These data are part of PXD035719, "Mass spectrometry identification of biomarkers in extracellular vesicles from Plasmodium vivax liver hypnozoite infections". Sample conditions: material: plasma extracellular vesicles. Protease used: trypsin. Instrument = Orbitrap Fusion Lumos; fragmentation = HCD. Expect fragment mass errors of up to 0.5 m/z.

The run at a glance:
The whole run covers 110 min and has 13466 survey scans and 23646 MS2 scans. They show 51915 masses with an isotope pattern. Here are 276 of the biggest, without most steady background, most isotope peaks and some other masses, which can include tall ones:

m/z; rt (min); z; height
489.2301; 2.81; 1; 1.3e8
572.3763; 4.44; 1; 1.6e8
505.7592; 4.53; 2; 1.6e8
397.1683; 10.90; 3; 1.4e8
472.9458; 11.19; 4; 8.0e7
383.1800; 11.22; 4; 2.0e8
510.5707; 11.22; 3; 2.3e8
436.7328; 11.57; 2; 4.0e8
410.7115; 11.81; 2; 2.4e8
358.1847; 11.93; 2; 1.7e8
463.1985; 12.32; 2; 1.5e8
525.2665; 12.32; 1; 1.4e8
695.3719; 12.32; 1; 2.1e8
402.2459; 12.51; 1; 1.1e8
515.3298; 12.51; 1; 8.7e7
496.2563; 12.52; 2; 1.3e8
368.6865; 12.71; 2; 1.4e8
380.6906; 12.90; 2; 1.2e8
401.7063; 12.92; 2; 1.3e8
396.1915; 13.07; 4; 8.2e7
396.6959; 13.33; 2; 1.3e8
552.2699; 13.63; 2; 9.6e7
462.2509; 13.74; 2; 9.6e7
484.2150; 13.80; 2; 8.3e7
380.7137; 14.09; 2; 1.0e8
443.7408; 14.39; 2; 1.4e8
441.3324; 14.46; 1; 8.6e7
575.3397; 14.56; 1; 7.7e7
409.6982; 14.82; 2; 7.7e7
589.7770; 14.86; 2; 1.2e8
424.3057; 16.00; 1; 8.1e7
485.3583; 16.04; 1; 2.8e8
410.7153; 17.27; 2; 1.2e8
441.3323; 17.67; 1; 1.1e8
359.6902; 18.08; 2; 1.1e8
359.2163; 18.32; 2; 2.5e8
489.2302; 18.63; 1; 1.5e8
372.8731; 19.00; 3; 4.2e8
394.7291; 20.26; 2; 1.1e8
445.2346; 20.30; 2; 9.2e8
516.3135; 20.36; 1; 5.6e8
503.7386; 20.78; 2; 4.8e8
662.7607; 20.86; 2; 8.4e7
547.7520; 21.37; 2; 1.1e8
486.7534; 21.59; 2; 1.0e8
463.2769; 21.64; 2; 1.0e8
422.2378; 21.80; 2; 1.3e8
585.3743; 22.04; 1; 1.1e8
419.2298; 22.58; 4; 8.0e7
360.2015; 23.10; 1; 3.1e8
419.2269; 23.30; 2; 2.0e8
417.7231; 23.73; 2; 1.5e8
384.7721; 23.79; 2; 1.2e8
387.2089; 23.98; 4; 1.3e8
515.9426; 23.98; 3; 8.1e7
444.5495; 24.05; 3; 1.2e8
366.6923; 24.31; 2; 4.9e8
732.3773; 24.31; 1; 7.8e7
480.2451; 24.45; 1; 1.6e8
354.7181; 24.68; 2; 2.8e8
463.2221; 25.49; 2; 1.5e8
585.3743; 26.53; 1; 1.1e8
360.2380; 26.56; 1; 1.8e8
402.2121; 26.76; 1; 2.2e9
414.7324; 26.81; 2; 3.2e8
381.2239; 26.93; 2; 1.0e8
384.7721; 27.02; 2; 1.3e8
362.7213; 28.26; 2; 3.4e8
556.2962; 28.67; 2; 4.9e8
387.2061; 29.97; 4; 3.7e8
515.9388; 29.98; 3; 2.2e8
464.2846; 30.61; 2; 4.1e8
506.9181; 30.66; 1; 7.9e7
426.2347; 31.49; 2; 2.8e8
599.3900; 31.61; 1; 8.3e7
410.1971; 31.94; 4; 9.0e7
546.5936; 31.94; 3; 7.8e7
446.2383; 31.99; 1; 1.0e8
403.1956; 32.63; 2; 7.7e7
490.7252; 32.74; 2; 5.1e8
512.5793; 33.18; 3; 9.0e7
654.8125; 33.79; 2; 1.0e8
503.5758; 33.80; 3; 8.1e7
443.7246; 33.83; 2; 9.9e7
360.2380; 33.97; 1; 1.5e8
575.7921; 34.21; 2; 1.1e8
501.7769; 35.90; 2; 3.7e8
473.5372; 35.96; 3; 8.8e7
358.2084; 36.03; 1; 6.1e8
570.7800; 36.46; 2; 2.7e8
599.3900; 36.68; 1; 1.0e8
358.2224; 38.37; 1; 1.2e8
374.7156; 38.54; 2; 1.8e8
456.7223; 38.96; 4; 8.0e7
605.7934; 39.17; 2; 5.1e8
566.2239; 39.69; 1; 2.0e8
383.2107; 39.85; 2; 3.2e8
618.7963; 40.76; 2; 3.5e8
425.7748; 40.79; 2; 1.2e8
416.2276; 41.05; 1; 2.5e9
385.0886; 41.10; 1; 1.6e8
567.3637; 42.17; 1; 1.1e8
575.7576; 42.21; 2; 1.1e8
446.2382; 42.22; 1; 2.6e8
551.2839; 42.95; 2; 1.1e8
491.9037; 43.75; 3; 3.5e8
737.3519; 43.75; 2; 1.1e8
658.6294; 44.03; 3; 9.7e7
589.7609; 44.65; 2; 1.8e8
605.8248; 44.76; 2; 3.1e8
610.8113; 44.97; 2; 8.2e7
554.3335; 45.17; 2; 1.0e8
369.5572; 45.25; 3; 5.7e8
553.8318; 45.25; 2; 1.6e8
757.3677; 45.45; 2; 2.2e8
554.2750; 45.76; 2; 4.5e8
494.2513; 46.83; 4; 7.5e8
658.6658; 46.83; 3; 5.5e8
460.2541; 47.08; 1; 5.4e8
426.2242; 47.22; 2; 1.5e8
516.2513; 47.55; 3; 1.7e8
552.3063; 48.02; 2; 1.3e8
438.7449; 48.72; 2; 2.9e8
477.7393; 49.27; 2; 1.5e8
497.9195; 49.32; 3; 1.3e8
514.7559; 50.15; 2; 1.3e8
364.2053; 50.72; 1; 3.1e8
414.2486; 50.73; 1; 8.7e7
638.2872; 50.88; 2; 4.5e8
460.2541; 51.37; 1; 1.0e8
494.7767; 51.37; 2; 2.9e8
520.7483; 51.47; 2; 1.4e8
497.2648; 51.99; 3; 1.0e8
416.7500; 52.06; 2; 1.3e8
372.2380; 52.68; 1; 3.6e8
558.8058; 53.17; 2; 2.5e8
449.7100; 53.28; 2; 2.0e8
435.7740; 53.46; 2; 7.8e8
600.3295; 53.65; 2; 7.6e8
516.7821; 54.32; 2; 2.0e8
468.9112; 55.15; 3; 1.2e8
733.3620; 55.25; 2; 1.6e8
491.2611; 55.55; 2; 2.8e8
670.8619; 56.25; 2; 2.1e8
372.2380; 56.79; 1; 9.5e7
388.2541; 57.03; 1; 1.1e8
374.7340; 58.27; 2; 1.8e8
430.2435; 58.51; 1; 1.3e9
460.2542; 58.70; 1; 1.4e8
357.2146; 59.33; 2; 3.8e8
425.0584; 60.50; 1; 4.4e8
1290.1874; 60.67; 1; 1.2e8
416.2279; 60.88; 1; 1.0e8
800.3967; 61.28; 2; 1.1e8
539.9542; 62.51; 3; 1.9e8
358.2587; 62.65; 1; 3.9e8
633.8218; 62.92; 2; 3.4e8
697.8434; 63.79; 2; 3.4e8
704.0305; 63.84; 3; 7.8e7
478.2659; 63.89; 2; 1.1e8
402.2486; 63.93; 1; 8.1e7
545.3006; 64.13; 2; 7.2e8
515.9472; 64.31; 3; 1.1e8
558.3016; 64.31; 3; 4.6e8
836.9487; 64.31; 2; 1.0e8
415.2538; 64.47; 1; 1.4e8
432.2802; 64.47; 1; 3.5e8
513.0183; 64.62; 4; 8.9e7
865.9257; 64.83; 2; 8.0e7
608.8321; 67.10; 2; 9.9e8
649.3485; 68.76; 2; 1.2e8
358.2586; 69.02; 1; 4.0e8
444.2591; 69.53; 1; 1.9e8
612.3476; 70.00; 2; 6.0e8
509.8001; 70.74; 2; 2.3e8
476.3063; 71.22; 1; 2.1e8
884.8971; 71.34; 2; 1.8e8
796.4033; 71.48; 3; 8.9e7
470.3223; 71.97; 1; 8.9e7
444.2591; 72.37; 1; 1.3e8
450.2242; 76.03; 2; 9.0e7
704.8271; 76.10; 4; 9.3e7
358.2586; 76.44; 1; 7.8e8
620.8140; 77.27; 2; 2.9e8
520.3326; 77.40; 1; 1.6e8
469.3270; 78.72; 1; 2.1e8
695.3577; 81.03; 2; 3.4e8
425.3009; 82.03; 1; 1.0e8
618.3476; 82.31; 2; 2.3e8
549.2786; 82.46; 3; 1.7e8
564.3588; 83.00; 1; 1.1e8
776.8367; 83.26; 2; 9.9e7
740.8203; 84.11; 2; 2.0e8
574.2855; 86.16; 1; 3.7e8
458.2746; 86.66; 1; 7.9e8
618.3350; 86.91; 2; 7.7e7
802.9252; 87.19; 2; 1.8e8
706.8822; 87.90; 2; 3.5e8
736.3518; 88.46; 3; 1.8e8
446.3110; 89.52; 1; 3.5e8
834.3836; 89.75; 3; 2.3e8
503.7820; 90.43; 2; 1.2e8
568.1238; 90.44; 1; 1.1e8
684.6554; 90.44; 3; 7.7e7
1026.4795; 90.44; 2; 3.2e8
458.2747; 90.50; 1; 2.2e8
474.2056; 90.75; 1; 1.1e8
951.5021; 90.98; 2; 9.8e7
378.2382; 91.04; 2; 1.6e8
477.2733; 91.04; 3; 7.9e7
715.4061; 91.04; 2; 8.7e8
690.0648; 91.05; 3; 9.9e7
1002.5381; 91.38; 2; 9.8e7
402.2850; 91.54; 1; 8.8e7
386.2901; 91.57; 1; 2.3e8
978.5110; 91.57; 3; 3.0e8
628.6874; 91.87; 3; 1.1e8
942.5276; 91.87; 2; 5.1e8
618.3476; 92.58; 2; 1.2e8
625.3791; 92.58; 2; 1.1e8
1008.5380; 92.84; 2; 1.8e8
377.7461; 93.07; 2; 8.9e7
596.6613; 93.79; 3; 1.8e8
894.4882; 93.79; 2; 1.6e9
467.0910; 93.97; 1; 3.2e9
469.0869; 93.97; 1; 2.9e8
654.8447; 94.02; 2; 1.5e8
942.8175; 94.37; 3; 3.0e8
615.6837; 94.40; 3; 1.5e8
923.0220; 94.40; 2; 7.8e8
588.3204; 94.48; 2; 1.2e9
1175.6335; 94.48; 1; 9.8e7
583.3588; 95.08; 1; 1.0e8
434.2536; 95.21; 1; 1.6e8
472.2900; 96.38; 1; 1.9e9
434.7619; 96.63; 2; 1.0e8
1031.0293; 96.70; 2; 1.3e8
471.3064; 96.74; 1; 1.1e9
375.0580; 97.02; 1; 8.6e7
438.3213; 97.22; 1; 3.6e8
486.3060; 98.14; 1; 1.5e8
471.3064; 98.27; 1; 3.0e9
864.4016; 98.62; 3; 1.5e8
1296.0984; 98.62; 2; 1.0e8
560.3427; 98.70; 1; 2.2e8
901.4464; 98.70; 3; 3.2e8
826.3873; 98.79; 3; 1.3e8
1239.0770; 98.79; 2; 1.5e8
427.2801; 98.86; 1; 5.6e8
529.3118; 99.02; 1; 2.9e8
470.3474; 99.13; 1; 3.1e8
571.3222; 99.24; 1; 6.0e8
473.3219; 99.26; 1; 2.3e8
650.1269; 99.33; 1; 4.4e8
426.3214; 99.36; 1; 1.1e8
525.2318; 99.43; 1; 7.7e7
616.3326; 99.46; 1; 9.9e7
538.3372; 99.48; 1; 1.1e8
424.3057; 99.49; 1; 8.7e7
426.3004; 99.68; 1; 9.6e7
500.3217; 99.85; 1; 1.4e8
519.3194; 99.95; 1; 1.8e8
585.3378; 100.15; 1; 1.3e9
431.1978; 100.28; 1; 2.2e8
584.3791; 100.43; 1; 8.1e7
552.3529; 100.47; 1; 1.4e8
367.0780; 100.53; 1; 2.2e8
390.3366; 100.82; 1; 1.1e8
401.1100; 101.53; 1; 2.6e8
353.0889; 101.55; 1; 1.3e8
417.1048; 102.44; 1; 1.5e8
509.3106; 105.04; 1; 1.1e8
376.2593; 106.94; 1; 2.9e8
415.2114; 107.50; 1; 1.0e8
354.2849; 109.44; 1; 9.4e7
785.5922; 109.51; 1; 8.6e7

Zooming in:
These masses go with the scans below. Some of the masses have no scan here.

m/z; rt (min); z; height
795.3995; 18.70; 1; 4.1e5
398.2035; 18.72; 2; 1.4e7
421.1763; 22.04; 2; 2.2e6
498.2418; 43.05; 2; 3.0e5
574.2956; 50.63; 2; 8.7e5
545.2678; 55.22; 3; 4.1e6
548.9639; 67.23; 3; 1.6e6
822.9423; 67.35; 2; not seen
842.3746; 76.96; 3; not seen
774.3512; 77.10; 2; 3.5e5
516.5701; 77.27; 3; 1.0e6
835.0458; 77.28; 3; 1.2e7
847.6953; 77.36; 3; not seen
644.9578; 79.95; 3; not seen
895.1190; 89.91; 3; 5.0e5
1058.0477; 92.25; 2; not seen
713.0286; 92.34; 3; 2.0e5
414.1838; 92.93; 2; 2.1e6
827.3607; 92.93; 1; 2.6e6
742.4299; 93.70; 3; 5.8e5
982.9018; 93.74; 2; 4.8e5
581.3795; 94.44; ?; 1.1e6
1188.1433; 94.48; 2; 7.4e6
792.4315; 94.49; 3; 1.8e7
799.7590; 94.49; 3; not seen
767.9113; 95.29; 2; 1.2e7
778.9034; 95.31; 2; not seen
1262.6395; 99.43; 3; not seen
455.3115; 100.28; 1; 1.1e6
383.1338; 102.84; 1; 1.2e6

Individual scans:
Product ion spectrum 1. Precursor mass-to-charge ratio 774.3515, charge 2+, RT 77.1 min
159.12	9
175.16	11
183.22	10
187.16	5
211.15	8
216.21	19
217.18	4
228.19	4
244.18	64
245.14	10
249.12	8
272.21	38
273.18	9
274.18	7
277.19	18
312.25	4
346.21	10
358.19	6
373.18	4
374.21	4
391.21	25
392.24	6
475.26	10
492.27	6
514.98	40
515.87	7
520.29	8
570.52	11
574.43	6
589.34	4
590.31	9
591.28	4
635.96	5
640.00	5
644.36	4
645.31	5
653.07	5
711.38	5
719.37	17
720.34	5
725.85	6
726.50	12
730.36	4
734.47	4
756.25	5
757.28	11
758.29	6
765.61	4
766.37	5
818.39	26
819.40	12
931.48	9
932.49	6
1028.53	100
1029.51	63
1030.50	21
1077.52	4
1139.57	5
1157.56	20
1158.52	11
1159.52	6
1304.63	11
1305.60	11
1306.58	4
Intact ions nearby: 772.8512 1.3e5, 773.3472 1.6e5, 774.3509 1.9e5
Annotation: y1 +R = 175.16, y2 +H = 312.25, y3 +M[Dioxidation] = 475.26, y4 +D = 590.31, y5 +E = 719.37, y6 +V = 818.39, y7 +I = 931.48, y8 +P = 1028.53, y8 2+ = 514.98, y9 +E = 1157.56, y10 +F = 1304.63, y10 2+ = 653.07, b2 +GW = 244.18, b3 +F = 391.21, b4 +E = 520.29, b6 +PI = 730.36, y9-H2O = 1139.57, y9-H2O 2+ = 570.52, b3-H2O = 373.18, a2 = 216.21, a4 = 492.27, a5 = 589.34, parent-H2O 2+ = 765.61, imm. W = 159.12, b3 13C = 392.24, y4 13C = 591.28, y5 13C = 720.34, y6 13C = 819.40, y7 13C = 932.49, y8 13C = 1029.51, y9 13C = 1158.52, y10 13C = 1305.60
Sequence: GWFEPIVEDM[Dioxidation]HR
Assignment confidence: 0.90

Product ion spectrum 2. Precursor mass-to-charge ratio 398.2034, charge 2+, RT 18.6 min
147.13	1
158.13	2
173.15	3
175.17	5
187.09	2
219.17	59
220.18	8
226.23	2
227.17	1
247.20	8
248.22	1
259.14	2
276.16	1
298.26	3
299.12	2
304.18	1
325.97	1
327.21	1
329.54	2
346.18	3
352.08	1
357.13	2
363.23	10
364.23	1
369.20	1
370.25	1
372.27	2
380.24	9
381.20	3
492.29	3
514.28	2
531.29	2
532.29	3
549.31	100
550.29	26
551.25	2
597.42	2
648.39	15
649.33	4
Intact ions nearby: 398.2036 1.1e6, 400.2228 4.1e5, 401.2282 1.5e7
Annotation: y1 +R = 175.17, y3 +ST = 363.23, y5 +GE = 549.31, y6 +V = 648.39, b2 +FV = 247.20, y3-NH3 = 346.18, y5-H2O = 531.29, y5-NH3 = 532.29, a2 = 219.17, y3 13C = 364.23, y5 13C = 550.29, y6 13C = 649.33
Sequence: FVGESTR
Assignment confidence: 0.99

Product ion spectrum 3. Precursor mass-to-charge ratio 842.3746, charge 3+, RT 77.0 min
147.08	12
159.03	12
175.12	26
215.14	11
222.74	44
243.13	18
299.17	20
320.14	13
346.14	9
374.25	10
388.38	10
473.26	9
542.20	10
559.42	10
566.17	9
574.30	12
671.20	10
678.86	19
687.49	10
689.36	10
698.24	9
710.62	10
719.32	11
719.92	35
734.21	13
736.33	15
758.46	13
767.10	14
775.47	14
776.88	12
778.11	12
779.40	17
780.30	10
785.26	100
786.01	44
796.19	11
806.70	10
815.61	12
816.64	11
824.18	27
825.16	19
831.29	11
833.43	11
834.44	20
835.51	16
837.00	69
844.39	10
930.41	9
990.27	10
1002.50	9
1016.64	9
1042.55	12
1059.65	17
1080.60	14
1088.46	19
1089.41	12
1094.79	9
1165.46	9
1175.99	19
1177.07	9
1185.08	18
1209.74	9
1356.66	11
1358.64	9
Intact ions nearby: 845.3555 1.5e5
Annotation: y1 +R = 175.12, y3 2+ +LR = 222.74, y4 +D = 559.42, y6 +SE = 775.47, y6 2+ = 388.38, y8 +QV = 1002.50, y9 +G = 1059.65, y12 2+ +NTY = 719.32, y19 3+ = 736.33, y20 3+ +F = 785.26, b3 +GDF = 320.14, b10 = 1088.46, b21 2+ = 1175.99, y6-NH3 = 758.46, y9-NH3 = 1042.55, b10 13C = 1089.41
Sequence: GDFANANNFDNTYGQVSEDLRR with a sodium ion in place of a proton (+21.982 Da) (unlocalised)
Assignment confidence: 0.40

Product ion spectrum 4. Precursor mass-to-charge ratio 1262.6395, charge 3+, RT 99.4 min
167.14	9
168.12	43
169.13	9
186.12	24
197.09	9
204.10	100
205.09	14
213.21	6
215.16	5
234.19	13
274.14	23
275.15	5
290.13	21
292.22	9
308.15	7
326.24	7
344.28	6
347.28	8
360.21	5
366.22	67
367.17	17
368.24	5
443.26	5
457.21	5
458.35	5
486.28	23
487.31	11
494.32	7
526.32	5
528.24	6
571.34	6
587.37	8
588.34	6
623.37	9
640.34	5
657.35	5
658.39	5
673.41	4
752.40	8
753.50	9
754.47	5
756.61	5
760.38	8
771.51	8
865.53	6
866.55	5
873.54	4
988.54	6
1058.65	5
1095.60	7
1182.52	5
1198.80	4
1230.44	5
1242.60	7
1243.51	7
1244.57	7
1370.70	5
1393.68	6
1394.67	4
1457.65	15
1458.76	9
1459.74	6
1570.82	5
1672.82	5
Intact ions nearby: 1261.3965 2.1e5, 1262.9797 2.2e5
Annotation: y2 +SK = 234.19, y3 +L = 347.28, y4 +F = 494.32, y5 +E = 623.37, y6 +E = 752.40, y7 +L = 865.53, y9 +DD = 1095.60, y10 +M[Oxidation] = 1242.60, y11 +Q = 1370.70, y12 +S = 1457.65, y13 +L = 1570.82, b2 +LT = 215.16, b3 +E = 344.28, b4 +V = 443.26, b5 +Q = 571.34, b7 +SI = 771.51, b12 = 1244.57, b2-H2O = 197.09, b3-H2O = 326.24, b6-H2O = 640.34, b7-H2O = 753.50, y10 13C = 1243.51, y12 13C = 1458.76
Sequence: LTEVQSIITATSANTELVLETLSQM[Oxidation]DDLEEFLSK with an M+1 precursor
Assignment confidence: 0.98

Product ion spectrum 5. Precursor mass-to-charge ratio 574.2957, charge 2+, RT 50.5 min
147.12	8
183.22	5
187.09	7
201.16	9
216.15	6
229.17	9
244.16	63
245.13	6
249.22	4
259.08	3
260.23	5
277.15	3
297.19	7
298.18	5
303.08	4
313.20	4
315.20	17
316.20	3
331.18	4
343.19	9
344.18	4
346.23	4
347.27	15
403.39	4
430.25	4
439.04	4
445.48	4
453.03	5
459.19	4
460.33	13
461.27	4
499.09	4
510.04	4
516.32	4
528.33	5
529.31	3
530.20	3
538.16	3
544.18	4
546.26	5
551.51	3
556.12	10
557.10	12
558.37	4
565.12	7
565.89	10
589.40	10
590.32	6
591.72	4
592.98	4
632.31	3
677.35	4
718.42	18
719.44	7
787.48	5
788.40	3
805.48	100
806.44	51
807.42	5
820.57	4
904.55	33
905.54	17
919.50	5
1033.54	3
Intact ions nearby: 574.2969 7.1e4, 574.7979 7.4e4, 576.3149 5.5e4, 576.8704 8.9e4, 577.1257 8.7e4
Annotation: y1 +K = 147.12, y2 +L = 260.23, y3 +S = 347.27, y4 +L = 460.33, y5 +E = 589.40, y6 +E = 718.42, y7 +S = 805.48, y8 +V = 904.55, y9 +E = 1033.54, b3 +GGE = 244.16, b4 +V = 343.19, b5 +S = 430.25, y7-H2O = 787.48, a3 = 216.15, a4 = 315.20, y4 13C = 461.27, y6 13C = 719.44, y7 13C = 806.44, y8 13C = 905.54
Sequence: GGEVSEELSLK
Assignment confidence: 0.99

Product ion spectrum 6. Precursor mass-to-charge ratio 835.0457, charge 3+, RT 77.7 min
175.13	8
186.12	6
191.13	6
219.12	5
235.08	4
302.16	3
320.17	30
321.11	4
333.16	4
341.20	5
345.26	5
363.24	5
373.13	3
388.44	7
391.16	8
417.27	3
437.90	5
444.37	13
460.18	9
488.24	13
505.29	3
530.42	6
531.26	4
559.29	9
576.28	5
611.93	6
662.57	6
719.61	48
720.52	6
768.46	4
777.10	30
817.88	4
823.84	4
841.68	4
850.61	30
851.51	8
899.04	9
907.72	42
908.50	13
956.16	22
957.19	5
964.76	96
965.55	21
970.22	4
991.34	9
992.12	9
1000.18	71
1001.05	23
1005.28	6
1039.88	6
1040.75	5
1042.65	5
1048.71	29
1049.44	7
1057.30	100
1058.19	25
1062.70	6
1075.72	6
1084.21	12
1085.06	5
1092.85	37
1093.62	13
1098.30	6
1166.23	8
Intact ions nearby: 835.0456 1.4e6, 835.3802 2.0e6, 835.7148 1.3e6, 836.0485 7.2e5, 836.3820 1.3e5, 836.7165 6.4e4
Annotation: y1 +R = 175.13, y3 +LR = 444.37, y4 +D = 559.29, y7 2+ +VSE = 437.90, y9 2+ +GQ = 530.42, y10 2+ +Y = 611.93, y11 2+ +T = 662.57, y12 2+ +N = 719.61, y13 2+ +D = 777.10, y14 2+ +F = 850.61, y15 2+ +N = 907.72, y16 2+ +N = 964.76, y17 2+ +A = 1000.18, y18 2+ +N = 1057.30, y19 2+ +A = 1092.85, y20 2+ +F = 1166.23, b3 +GDF = 320.17, b4 +A = 391.16, b5 +N = 505.29, b6 +A = 576.28, b3-H2O = 302.16, b4-H2O = 373.13, b5-NH3 = 488.24, b10-NH3 = 1049.44, y17-H2O 2+ or y17-NH3 2+ = 991.34
Sequence: GDFANANNFDNTYGQVSEDLRR
Assignment confidence: 0.99

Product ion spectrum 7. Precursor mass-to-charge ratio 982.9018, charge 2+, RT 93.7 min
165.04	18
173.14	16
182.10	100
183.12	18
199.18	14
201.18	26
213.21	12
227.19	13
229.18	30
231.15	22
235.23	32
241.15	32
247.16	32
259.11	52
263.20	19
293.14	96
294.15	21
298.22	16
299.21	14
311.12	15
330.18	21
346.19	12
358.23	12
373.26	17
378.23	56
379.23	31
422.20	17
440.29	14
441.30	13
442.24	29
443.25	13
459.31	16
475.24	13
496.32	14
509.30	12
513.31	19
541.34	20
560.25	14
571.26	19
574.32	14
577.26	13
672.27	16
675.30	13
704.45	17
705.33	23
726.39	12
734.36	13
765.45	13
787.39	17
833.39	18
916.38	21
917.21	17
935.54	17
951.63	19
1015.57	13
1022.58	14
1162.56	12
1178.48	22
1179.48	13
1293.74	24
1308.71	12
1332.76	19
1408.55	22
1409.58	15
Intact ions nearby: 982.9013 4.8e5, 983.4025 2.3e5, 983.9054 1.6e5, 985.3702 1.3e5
Annotation: y1 +Y = 182.10, y2 +E = 311.12, y3 +E = 440.29, y6 +FTV = 787.39, b2 +VY = 263.20, b3 +D = 378.23, b4 +Y = 541.34, b5 +Y = 704.45, b6 +E = 833.39, b9 +TDE = 1178.48, y2-H2O = 293.14, y3-H2O = 422.20, b11-H2O = 1408.55, a2 = 235.23, a4 = 513.31, y7 or b7-H2O = 916.38, b9 13C = 1179.48, b11-H2O 13C = 1409.58
Sequence: VYDYYETDEFTVEEY
Assignment confidence: 0.99

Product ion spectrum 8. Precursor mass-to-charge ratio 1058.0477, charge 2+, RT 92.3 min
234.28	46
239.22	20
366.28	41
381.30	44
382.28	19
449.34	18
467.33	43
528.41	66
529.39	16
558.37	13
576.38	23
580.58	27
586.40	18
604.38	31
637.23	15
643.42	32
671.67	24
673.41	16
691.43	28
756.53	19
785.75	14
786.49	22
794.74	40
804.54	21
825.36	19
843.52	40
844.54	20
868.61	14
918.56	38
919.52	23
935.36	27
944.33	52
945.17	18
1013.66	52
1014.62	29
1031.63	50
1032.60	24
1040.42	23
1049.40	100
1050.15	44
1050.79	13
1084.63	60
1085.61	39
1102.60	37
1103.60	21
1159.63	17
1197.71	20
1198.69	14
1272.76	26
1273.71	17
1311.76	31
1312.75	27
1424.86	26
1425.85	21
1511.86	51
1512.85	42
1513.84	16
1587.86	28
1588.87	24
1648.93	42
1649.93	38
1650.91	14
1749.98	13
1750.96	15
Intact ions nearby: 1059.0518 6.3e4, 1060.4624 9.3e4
Annotation: y2 +SK = 234.28, y3 +F = 381.30, y4 +F = 528.41, y5 +D = 643.42, y6 +L = 756.53, y7 +S = 843.52, y9 +GL = 1013.66, y10 +A = 1084.63, y11 +I = 1197.71, y12 +N = 1311.76, y13 +L = 1424.86, y14 +S = 1511.86, y15 +H = 1648.93, y16 +T = 1749.98, y17 2+ +H = 944.33, b3 +LDH = 366.28, b4 +T = 467.33, b5 +H = 604.38, b6 +S = 691.43, b7 +L = 804.54, b8 +N = 918.56, b9 +I = 1031.63, b10 +A = 1102.60, b11 +G = 1159.63, b11 2+ = 580.58, b12 +L = 1272.76, b12 2+ = 637.23, b15 +SLD = 1587.86, b15 2+ = 794.74, b4-H2O = 449.34, b5-H2O = 586.40, b6-H2O = 673.41, b7-H2O = 786.49, a5 = 576.38, y15 2+ or y7-H2O = 825.36, parent-H2O 2+ = 1049.40, y4 13C = 529.39, y7 13C = 844.54, b8 13C = 919.52, b9 13C = 1032.60, y10 13C = 1085.61, b10 13C = 1103.60, y11 13C = 1198.69, b12 13C = 1273.71, y12 13C = 1312.75, y13 13C = 1425.85, y14 13C = 1512.85, b15 13C = 1588.87, y15 13C = 1649.93, y16 13C = 1750.96
Sequence: LDHTHSLNIAGLSLDFFSK
Assignment confidence: 0.99

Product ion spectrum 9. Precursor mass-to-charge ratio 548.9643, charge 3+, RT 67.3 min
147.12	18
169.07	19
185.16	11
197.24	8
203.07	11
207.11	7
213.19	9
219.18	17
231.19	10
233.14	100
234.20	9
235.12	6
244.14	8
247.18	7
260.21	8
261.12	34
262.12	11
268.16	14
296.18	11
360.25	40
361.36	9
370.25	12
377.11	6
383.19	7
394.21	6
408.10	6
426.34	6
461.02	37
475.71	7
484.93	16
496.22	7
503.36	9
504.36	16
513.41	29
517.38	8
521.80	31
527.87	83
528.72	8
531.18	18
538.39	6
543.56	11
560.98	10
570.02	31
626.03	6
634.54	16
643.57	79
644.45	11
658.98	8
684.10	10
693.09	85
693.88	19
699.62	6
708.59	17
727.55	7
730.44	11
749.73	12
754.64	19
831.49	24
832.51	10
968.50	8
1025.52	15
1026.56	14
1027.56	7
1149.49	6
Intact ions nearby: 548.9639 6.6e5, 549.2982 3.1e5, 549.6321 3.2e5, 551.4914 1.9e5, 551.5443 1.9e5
Annotation: y1 +K = 147.12, y2 +I = 260.21, y4 +EQ = 517.38, y6 +NV = 730.44, y7 +T = 831.49, y8 +H = 968.50, y8 2+ = 484.93, y9 +G = 1025.52, y9 2+ = 513.41, y10 2+ +L = 570.02, y11 2+ +F = 643.57, y12 2+ +V = 693.09, b2 +M[Oxidation]L = 261.12, b3 +V = 360.25, y3-H2O = 370.25, y8-H2O 2+ = 475.71, y9-H2O 2+ = 504.36, y10-H2O 2+ = 560.98, y11-H2O 2+ = 634.54, b2-NH3 = 244.14, a2 = 233.14, y13 2+ or b13 2+ = 749.73, b3 13C = 361.36, y7 13C = 832.51
Sequence: M[Oxidation]LVFLGHTNVEQIK
Assignment confidence: 0.99

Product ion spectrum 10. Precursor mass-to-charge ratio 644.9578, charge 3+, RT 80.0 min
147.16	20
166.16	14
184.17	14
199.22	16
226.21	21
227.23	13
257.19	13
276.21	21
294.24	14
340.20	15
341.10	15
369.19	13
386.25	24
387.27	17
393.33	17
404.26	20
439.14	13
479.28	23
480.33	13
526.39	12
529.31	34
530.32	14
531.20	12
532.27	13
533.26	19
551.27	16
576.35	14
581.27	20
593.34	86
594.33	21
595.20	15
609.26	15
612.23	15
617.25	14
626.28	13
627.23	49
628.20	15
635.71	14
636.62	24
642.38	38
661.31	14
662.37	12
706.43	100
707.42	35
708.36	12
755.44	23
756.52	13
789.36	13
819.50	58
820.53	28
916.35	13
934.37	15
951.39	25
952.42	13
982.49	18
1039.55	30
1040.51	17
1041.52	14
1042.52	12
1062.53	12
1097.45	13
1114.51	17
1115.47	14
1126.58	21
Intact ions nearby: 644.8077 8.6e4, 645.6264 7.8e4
Annotation: y1 +K = 147.16, y2 +M[Oxidation] = 294.24, y4 +NA = 479.28, y5 +N = 593.34, y6 +L = 706.43, y7 +L = 819.50, y8 +Y = 982.49, y9 +G = 1039.55, y10 +S = 1126.58, b4 = 404.26, b5 +F = 551.27, b9 = 951.39, b10 +Y = 1114.51, b5-H2O = 533.26, b6-H2O = 661.31, b7-H2O = 789.36, y2-H2O or b5 2+ = 276.21, y5 13C = 594.33, y6 13C = 707.42, b9 13C = 952.42, y9 13C = 1040.51, b10 13C = 1115.47
Sequence: ENGCFQQSGYLLNNAM[Oxidation]K
Assignment confidence: 0.99

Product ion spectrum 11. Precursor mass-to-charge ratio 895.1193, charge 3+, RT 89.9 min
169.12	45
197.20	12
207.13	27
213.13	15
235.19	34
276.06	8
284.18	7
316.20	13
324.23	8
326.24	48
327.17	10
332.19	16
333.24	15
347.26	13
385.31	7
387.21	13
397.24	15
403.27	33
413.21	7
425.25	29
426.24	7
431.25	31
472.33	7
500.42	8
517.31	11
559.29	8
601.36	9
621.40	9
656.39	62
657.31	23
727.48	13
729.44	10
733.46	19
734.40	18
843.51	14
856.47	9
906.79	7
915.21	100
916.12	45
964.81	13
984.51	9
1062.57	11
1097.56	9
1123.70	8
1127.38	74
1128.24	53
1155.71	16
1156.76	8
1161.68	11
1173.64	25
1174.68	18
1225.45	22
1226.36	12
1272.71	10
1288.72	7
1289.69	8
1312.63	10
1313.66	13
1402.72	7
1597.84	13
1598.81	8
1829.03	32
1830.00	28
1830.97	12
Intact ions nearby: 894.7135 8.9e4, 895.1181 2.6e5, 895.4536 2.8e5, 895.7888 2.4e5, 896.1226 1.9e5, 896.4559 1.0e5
Annotation: y2 +WK = 333.24, y4 +PE = 559.29, y5 +P = 656.39, y6 +A = 727.48, y7 +E = 856.47, y8 +Q = 984.51, y9 +L = 1097.56, y11 +SQ = 1312.63, y16 = 1829.03, y16 2+ = 915.21, y17 2+ +V = 964.81, y20 2+ +PDL = 1127.38, y22 2+ +PV = 1225.45, b2 +M[Oxidation]S = 235.19, b3 +P = 332.19, b4 +V = 431.25, y2-NH3 = 316.20, y16-NH3 2+ = 906.79, b4-H2O = 413.21, a2 = 207.13, a4 = 403.27, a5 = 500.42, y5 13C = 657.31, y16 13C = 1830.00
Sequence: M[Oxidation]SPVPDLVPGSFKSQLQEAPPEWK
Assignment confidence: 0.99

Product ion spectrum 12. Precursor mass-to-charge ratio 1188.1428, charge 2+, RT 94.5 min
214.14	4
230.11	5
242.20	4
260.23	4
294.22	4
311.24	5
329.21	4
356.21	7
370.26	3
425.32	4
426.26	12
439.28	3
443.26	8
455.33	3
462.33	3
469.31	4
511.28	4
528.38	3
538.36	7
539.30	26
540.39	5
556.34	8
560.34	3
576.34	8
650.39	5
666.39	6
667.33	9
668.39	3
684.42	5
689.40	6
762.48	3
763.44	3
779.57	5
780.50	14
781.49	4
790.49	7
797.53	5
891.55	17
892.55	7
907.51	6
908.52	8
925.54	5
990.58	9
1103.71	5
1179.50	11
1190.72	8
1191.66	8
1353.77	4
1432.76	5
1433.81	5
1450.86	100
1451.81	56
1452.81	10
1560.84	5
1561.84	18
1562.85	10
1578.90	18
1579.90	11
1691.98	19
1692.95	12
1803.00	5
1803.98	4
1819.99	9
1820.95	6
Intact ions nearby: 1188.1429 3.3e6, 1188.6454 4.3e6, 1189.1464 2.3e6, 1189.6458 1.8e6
Annotation: y2 +LK = 260.23, y4 +SD = 462.33, y5 +N = 576.34, y6 +L = 689.40, y7 +T = 790.49, y8 +T = 891.55, y9 +V = 990.58, y10 +L = 1103.71, y11 +S = 1190.72, y12 +Y = 1353.77, y13 +P = 1450.86, y14 +Q = 1578.90, y15 +L = 1691.98, y16 +Q = 1819.99, b2 +QT = 230.11, b3 +V = 329.21, b4 +N = 443.26, b5 +L = 556.34, b6 +Q = 684.42, b7 +L = 797.53, b8 +Q = 925.54, y2-H2O = 242.20, y13-H2O = 1432.76, y14-H2O = 1560.84, y14-NH3 = 1561.84, y16-NH3 = 1803.00, b3-H2O = 311.24, b4-H2O = 425.32, b4-NH3 = 426.26, b5-H2O = 538.36, b5-NH3 = 539.30, b6-H2O = 666.39, b6-NH3 = 667.33, b7-H2O = 779.57, b7-NH3 = 780.50, b8-H2O = 907.51, b8-NH3 = 908.52, a5 = 528.38, parent-H2O 2+ = 1179.50, b5-NH3 13C = 540.39, b6-NH3 13C = 668.39, b7-NH3 13C = 781.49, y8 13C = 892.55, y13 13C = 1451.81, y14-NH3 13C = 1562.85, y14 13C = 1579.90, y15 13C = 1692.95, y16-NH3 13C = 1803.98, y16 13C = 1820.95
Sequence: QTVNLQLQPYSLVTTLNSDLK
Assignment confidence: 0.99

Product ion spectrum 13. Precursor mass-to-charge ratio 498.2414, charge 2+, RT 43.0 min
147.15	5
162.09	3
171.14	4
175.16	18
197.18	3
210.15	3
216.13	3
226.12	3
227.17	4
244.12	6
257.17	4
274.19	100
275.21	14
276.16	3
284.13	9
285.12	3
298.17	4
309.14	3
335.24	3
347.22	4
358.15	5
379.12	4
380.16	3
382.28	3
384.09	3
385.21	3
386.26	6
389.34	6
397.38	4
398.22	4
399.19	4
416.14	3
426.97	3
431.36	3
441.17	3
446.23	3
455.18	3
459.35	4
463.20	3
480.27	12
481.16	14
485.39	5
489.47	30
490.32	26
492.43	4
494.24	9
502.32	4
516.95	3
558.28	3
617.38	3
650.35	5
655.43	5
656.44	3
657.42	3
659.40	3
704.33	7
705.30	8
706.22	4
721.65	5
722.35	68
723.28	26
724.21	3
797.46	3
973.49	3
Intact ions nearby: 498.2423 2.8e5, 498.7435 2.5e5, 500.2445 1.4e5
Annotation: y1 +R = 175.16, y2 +V = 274.19, y3 +D = 389.34, y4 +I = 502.32, y5 +D = 617.38, b3 +QID[Cation:Na] = 379.12, b4 +D = 494.24, b6 +ID = 722.35, y2-NH3 = 257.17, y4-NH3 = 485.39, b6-H2O = 704.33, b6-NH3 = 705.30, parent-H2O 2+ = 489.47, b6-NH3 13C = 706.22, b6 13C = 723.28
Sequence: QIDDIDVR plus a sodium ion in place of a proton (+21.982 Da), site not determined
Assignment confidence: 0.90

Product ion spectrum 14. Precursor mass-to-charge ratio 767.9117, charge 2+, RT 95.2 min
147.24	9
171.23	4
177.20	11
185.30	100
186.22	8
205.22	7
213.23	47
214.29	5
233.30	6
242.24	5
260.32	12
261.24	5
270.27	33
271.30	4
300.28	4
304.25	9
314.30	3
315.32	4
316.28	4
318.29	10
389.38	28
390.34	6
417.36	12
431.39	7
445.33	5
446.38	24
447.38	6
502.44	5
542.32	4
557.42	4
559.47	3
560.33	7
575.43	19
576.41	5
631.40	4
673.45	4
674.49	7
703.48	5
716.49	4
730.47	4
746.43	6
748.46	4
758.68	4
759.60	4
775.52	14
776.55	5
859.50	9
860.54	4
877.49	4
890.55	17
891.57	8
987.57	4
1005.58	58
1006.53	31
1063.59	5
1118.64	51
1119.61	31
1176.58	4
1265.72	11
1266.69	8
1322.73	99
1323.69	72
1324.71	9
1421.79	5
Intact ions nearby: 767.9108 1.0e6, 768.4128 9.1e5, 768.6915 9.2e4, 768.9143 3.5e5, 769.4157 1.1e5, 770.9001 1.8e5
Annotation: y1 +K = 147.24, y2 +L = 260.32, y3 +W = 446.38, y4 +E = 575.43, y5 +V = 674.49, y6 +T = 775.52, y7 +D = 890.55, y8 +D = 1005.58, y9 +I = 1118.64, y10 +F = 1265.72, y11 +G = 1322.73, y12 +V = 1421.79, b2 +LV = 213.23, b3 +G = 270.27, b4 +F = 417.36, y4-H2O = 557.42, y8-H2O = 987.57, a2 = 185.30, a4 = 389.38, a5 = 502.44, y3 13C = 447.38, y4 13C = 576.41, y6 13C = 776.55, y7 13C = 891.57, y8 13C = 1006.53, y9 13C = 1119.61, y10 13C = 1266.69, y11 13C = 1323.69
Sequence: LVGFIDDTVEWLK
Assignment confidence: 0.99

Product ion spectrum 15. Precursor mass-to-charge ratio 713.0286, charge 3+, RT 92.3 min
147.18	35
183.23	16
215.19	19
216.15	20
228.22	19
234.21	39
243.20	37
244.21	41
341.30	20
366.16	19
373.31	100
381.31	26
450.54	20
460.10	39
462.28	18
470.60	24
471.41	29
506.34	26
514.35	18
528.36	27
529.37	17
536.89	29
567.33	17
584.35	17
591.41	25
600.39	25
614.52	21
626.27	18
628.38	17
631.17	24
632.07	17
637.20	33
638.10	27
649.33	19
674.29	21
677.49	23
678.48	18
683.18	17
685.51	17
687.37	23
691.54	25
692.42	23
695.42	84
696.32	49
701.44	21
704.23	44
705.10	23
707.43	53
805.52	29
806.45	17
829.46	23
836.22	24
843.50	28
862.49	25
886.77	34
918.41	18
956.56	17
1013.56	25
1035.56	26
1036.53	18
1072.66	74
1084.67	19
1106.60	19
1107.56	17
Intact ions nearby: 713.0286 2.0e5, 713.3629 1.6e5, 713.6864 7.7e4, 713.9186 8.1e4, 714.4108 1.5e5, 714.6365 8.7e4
Annotation: no ion series assigned
Sequence: unidentified

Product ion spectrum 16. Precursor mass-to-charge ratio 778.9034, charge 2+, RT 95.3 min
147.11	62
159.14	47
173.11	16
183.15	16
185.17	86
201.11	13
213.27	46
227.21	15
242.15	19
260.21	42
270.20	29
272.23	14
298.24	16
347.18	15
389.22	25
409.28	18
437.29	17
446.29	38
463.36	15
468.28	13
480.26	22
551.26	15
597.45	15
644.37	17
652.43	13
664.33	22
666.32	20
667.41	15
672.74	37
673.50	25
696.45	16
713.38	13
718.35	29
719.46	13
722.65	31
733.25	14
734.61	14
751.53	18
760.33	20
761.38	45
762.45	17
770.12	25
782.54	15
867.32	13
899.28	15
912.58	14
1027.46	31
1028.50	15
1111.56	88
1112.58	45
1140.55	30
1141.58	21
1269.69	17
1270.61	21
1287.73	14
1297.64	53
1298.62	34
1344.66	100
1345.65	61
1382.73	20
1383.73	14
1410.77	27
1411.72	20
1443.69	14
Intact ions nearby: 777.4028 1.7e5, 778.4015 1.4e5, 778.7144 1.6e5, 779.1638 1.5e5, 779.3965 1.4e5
Against scan 14, this peptide measures about 21.98 Da heavier. The peaks in common include that scan's b2, b3, y1, y2 and y3. Moved by the same mass: that scan's y4 to 597.45, y5 to 696.45, y7 to 912.58, y8 to 1027.46, y9 to 1140.55.
Annotation: y1 +K = 147.11, y2 +L = 260.21, y3 +W = 446.29, y4 +E[Cation:Na] = 597.45, y5 +V = 696.45, y7 +DT = 912.58, y8 +D = 1027.46, y9 +I = 1140.55, y10 +F = 1287.73, y10 2+ = 644.37, y11 +G = 1344.66, y11 2+ = 672.74, y12 +V = 1443.69, y12 2+ = 722.65, b2 +LV = 213.27, b3 +G = 270.20, b7 = 760.33, b10 +TVE[Cation:Na] = 1111.56, b11 +W = 1297.64, b12 +L = 1410.77, y10-NH3 = 1270.61, a2 = 185.17, a4 = 389.22, a12 = 1382.73, a3 or y2-H2O = 242.15, y10-H2O or a11 = 1269.69, parent-H2O 2+ = 770.12, imm. W = 159.14, y8 13C = 1028.50, b10 13C = 1112.58, y9 13C = 1141.58, b11 13C = 1298.62, y11 13C = 1345.65, b12 13C = 1411.72
Sequence: LVGFIDDTVEWLK with a sodium ion in place of a proton (+21.982 Da); the site is not settled
Assignment confidence: 0.90

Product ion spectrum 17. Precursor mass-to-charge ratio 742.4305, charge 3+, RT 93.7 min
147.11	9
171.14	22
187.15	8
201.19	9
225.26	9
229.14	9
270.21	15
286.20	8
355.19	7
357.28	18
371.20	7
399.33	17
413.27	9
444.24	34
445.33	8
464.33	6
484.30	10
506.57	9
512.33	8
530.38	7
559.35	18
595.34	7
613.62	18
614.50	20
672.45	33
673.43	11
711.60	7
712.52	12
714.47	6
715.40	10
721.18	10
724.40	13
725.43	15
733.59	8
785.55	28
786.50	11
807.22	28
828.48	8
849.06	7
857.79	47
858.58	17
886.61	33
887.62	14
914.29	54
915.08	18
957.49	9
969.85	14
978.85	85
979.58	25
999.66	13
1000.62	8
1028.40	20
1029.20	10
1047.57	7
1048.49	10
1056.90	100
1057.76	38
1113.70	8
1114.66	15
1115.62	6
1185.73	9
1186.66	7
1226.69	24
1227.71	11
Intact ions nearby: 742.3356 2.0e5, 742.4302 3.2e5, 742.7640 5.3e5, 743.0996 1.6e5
Annotation: y1 +K = 147.11, y3 +PI = 357.28, y4 +S = 444.24, y5 +D = 559.35, y6 +L = 672.45, y7 +L = 785.55, y8 +T = 886.61, y9 +L = 999.66, y10 +D = 1114.66, y11 +A = 1185.73, y15 2+ = 807.22, y16 2+ +T = 857.79, y17 2+ +L = 914.29, y18 2+ +E = 978.85, y19 2+ +V = 1028.40, y20 2+ +G = 1056.90, b2 +IG = 171.14, b3 +V = 270.21, b4 +E = 399.33, b5 +L = 512.33, b9 2+ = 464.33, b12 +LAD = 1226.69, b14 2+ +LT = 721.18, y20-H2O 2+ = 1047.57, b6-H2O = 595.34, a4 = 371.20, y4 13C = 445.33, y6 13C = 673.43, y7 13C = 786.50, y8 13C = 887.62, y9 13C = 1000.62, y10 13C = 1115.62, y11 13C = 1186.66, b12 13C = 1227.71
Sequence: IGVELTGRTLADLTLLDSPIK
Assignment confidence: 0.99

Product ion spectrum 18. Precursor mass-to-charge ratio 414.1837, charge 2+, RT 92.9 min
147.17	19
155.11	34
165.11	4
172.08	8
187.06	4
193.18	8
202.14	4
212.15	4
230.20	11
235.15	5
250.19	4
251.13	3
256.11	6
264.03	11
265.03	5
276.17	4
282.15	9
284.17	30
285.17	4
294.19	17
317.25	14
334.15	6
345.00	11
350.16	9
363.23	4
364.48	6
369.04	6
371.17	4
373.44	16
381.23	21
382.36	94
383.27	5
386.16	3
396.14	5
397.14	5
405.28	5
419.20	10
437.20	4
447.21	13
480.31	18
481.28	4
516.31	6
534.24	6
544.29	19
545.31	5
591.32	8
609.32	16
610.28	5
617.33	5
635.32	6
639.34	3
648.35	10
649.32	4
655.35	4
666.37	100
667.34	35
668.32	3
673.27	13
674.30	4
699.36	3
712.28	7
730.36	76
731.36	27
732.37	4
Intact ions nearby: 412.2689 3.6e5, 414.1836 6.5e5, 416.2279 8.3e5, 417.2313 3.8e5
Annotation: y1 +K = 147.17, y2 +M[Oxidation] = 294.19, y3 +S = 381.23, y4 +Y = 544.29, y5 +E = 673.27, y6 +G = 730.36, b2 +PG = 155.11, b3 +E = 284.17, b4 +Y = 447.21, b5 +S = 534.24, y2-H2O = 276.17, y3-H2O = 363.23, y5-H2O = 655.35, y6-H2O = 712.28, b5-H2O = 516.31, a3 = 256.11, a4 = 419.20, y4 13C = 545.31, y5 13C = 674.30, y6 13C = 731.36
Sequence: PGEYSM[Oxidation]K
Assignment confidence: 0.99

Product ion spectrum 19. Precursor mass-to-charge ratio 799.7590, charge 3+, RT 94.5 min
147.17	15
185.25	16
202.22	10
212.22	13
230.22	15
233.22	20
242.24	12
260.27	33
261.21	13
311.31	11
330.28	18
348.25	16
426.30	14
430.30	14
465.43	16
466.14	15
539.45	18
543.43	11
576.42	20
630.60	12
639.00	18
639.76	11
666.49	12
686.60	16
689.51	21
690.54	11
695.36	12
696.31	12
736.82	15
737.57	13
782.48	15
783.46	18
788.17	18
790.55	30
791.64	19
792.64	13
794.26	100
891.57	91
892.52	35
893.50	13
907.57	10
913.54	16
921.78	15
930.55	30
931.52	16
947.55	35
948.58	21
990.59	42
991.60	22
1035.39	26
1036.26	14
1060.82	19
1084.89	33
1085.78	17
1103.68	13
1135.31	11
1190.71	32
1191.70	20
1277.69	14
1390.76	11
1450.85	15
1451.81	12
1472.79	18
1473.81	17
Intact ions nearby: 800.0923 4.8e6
Annotation: no ion series assigned
Sequence: no confident match

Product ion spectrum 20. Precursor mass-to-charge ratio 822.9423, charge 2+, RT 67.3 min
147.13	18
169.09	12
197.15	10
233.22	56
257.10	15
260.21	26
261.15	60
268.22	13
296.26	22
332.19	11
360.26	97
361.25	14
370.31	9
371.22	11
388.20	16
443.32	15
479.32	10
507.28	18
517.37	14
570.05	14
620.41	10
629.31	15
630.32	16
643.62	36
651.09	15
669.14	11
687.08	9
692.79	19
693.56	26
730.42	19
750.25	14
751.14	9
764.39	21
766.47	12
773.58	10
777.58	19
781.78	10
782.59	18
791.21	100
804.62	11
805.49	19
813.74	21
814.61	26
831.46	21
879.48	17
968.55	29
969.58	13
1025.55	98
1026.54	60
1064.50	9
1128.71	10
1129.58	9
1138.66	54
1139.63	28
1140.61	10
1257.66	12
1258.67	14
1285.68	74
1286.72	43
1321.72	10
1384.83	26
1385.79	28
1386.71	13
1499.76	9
Same neutral mass as scan 9, at another charge and at about the same time. The peaks in common include that scan's y2, y4, y6, y7, y8, y9, y10 2+ and y11 2+.
Annotation: y1 +K = 147.13, y2 +I = 260.21, y3 +Q = 388.20, y4 +E = 517.37, y6 +NV = 730.42, y7 +T = 831.46, y8 +H = 968.55, y9 +G = 1025.55, y10 +L = 1138.66, y10 2+ = 570.05, y11 +F = 1285.68, y11 2+ = 643.62, y12 +V = 1384.83, b2 +M[Oxidation]L = 261.15, b3 +V = 360.26, b4 +F = 507.28, b5 +L = 620.41, b10 = 1128.71, b11 +E = 1257.66, b11 2+ = 629.31, b12 +Q = 1385.79, y3-H2O = 370.31, y3-NH3 = 371.22, a2 = 233.22, a3 = 332.19, a4 = 479.32, b3 13C = 361.25, y8 13C = 969.58, y9 13C = 1026.54, b10 13C = 1129.58, y10 13C = 1139.63, y11 13C = 1286.72, b12 13C = 1386.71
Sequence: M[Oxidation]LVFLGHTNVEQIK
Assignment confidence: 0.99

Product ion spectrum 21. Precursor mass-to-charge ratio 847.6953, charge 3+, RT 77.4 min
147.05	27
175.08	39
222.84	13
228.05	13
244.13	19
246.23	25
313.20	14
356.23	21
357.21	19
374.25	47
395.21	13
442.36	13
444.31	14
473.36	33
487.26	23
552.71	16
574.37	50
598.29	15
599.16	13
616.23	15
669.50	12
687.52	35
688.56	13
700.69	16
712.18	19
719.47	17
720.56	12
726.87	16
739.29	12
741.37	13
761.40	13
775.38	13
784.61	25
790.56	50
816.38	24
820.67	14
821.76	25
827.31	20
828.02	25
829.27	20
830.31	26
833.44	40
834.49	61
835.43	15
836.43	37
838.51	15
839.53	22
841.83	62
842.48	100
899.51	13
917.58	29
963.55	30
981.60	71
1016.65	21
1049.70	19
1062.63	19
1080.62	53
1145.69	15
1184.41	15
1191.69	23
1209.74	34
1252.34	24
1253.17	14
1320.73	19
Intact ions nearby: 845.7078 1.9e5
Annotation: no ion series assigned
Sequence: no peptide assigned

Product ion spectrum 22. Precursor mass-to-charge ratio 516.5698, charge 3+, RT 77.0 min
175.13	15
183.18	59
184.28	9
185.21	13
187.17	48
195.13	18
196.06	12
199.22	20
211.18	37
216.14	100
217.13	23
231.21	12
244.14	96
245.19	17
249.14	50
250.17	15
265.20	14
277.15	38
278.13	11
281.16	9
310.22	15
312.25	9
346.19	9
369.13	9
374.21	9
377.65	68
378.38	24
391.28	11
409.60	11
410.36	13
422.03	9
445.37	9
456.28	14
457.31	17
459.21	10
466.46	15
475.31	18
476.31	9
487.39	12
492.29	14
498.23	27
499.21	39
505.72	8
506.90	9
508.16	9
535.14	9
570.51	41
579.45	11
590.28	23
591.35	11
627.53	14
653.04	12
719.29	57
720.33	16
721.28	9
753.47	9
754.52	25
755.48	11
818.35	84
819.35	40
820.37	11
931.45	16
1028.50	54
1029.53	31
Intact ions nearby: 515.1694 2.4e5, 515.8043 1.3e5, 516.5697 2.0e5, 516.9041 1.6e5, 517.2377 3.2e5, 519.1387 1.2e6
The same neutral mass as scan 1, at another charge and at about the same time. Recurring here: scan 1's y2, y3, y4, y5, y6, y7, y8 and y10 2+.
Annotation: y1 +R = 175.13, y2 +H = 312.25, y3 +M[Dioxidation] = 475.31, y4 +D = 590.28, y5 +E = 719.29, y6 +V = 818.35, y7 +I = 931.45, y7 2+ = 466.46, y8 +P = 1028.50, y9 2+ +E = 579.45, y10 2+ +F = 653.04, b2 +GW = 244.14, b3 +F = 391.28, a2 = 216.14, a4 = 492.29, y7-H2O 2+ or y3-H2O = 457.31, y4 13C = 591.35, y5 13C = 720.33, y6 13C = 819.35, y8 13C = 1029.53
Sequence: GWFEPIVEDM[Dioxidation]HR
Assignment confidence: 0.90

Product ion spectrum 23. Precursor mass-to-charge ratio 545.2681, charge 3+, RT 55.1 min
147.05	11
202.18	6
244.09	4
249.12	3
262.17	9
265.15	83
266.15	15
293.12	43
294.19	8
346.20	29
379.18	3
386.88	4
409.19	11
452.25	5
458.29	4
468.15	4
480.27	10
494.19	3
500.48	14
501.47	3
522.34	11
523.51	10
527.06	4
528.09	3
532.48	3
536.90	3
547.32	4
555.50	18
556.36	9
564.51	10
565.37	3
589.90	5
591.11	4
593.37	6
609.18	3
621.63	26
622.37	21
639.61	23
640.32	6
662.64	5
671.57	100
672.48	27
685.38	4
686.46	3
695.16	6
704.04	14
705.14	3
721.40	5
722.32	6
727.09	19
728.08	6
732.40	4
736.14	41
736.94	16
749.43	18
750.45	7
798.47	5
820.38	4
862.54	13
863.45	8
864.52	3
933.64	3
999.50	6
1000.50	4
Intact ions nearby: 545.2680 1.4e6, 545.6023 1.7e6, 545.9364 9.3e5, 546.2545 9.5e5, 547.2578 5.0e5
Annotation: y1 +K = 147.05, y2 +D = 262.17, y3 +M[Oxidation] = 409.19, y4 +L = 522.34, y6 +QV = 749.43, y7 +I = 862.54, y8 +H = 999.50, y8 2+ = 500.48, y9 2+ +Q = 564.51, y11 2+ +VD = 671.57, y12 2+ +E = 736.14, b2 +YE = 293.12, b6 2+ = 386.88, y6-NH3 = 732.40, y9-H2O 2+ = 555.50, y12-H2O 2+ = 727.09, a2 = 265.15, y6 13C = 750.45, y7 13C = 863.45, y8 13C = 1000.50
Sequence: YEVDQHIQVLM[Oxidation]DK
Assignment confidence: 0.99

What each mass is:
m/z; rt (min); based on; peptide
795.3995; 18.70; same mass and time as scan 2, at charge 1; FVGESTR
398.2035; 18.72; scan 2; FVGESTR
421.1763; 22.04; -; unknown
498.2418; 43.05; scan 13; QIDDIDVR plus a sodium ion in place of a proton (+21.982 Da), site not determined
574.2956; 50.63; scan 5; GGEVSEELSLK
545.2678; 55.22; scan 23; YEVDQHIQVLM[Oxidation]DK
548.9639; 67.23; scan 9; M[Oxidation]LVFLGHTNVEQIK
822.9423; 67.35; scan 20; M[Oxidation]LVFLGHTNVEQIK
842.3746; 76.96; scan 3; GDFANANNFDNTYGQVSEDLRR with a sodium ion in place of a proton (+21.982 Da); the site is not settled (only a guess)
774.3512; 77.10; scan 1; GWFEPIVEDM[Dioxidation]HR
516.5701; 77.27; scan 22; GWFEPIVEDM[Dioxidation]HR
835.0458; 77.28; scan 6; GDFANANNFDNTYGQVSEDLRR
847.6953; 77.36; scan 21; unknown
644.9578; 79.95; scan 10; ENGCFQQSGYLLNNAM[Oxidation]K
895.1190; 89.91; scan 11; M[Oxidation]SPVPDLVPGSFKSQLQEAPPEWK
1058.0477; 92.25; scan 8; LDHTHSLNIAGLSLDFFSK
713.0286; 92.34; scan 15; unknown
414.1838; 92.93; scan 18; PGEYSM[Oxidation]K
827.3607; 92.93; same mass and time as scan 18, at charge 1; PGEYSM[Oxidation]K
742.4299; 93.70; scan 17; IGVELTGRTLADLTLLDSPIK
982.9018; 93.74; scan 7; VYDYYETDEFTVEEY
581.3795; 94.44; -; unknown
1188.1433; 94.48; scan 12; QTVNLQLQPYSLVTTLNSDLK
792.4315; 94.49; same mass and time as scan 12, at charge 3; QTVNLQLQPYSLVTTLNSDLK
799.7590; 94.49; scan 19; unknown
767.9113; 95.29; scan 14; LVGFIDDTVEWLK
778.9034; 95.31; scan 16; LVGFIDDTVEWLK with a sodium ion in place of a proton (+21.982 Da); the site is not settled
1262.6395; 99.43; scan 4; LTEVQSIITATSANTELVLETLSQM[Oxidation]DDLEEFLSK with an M+1 precursor
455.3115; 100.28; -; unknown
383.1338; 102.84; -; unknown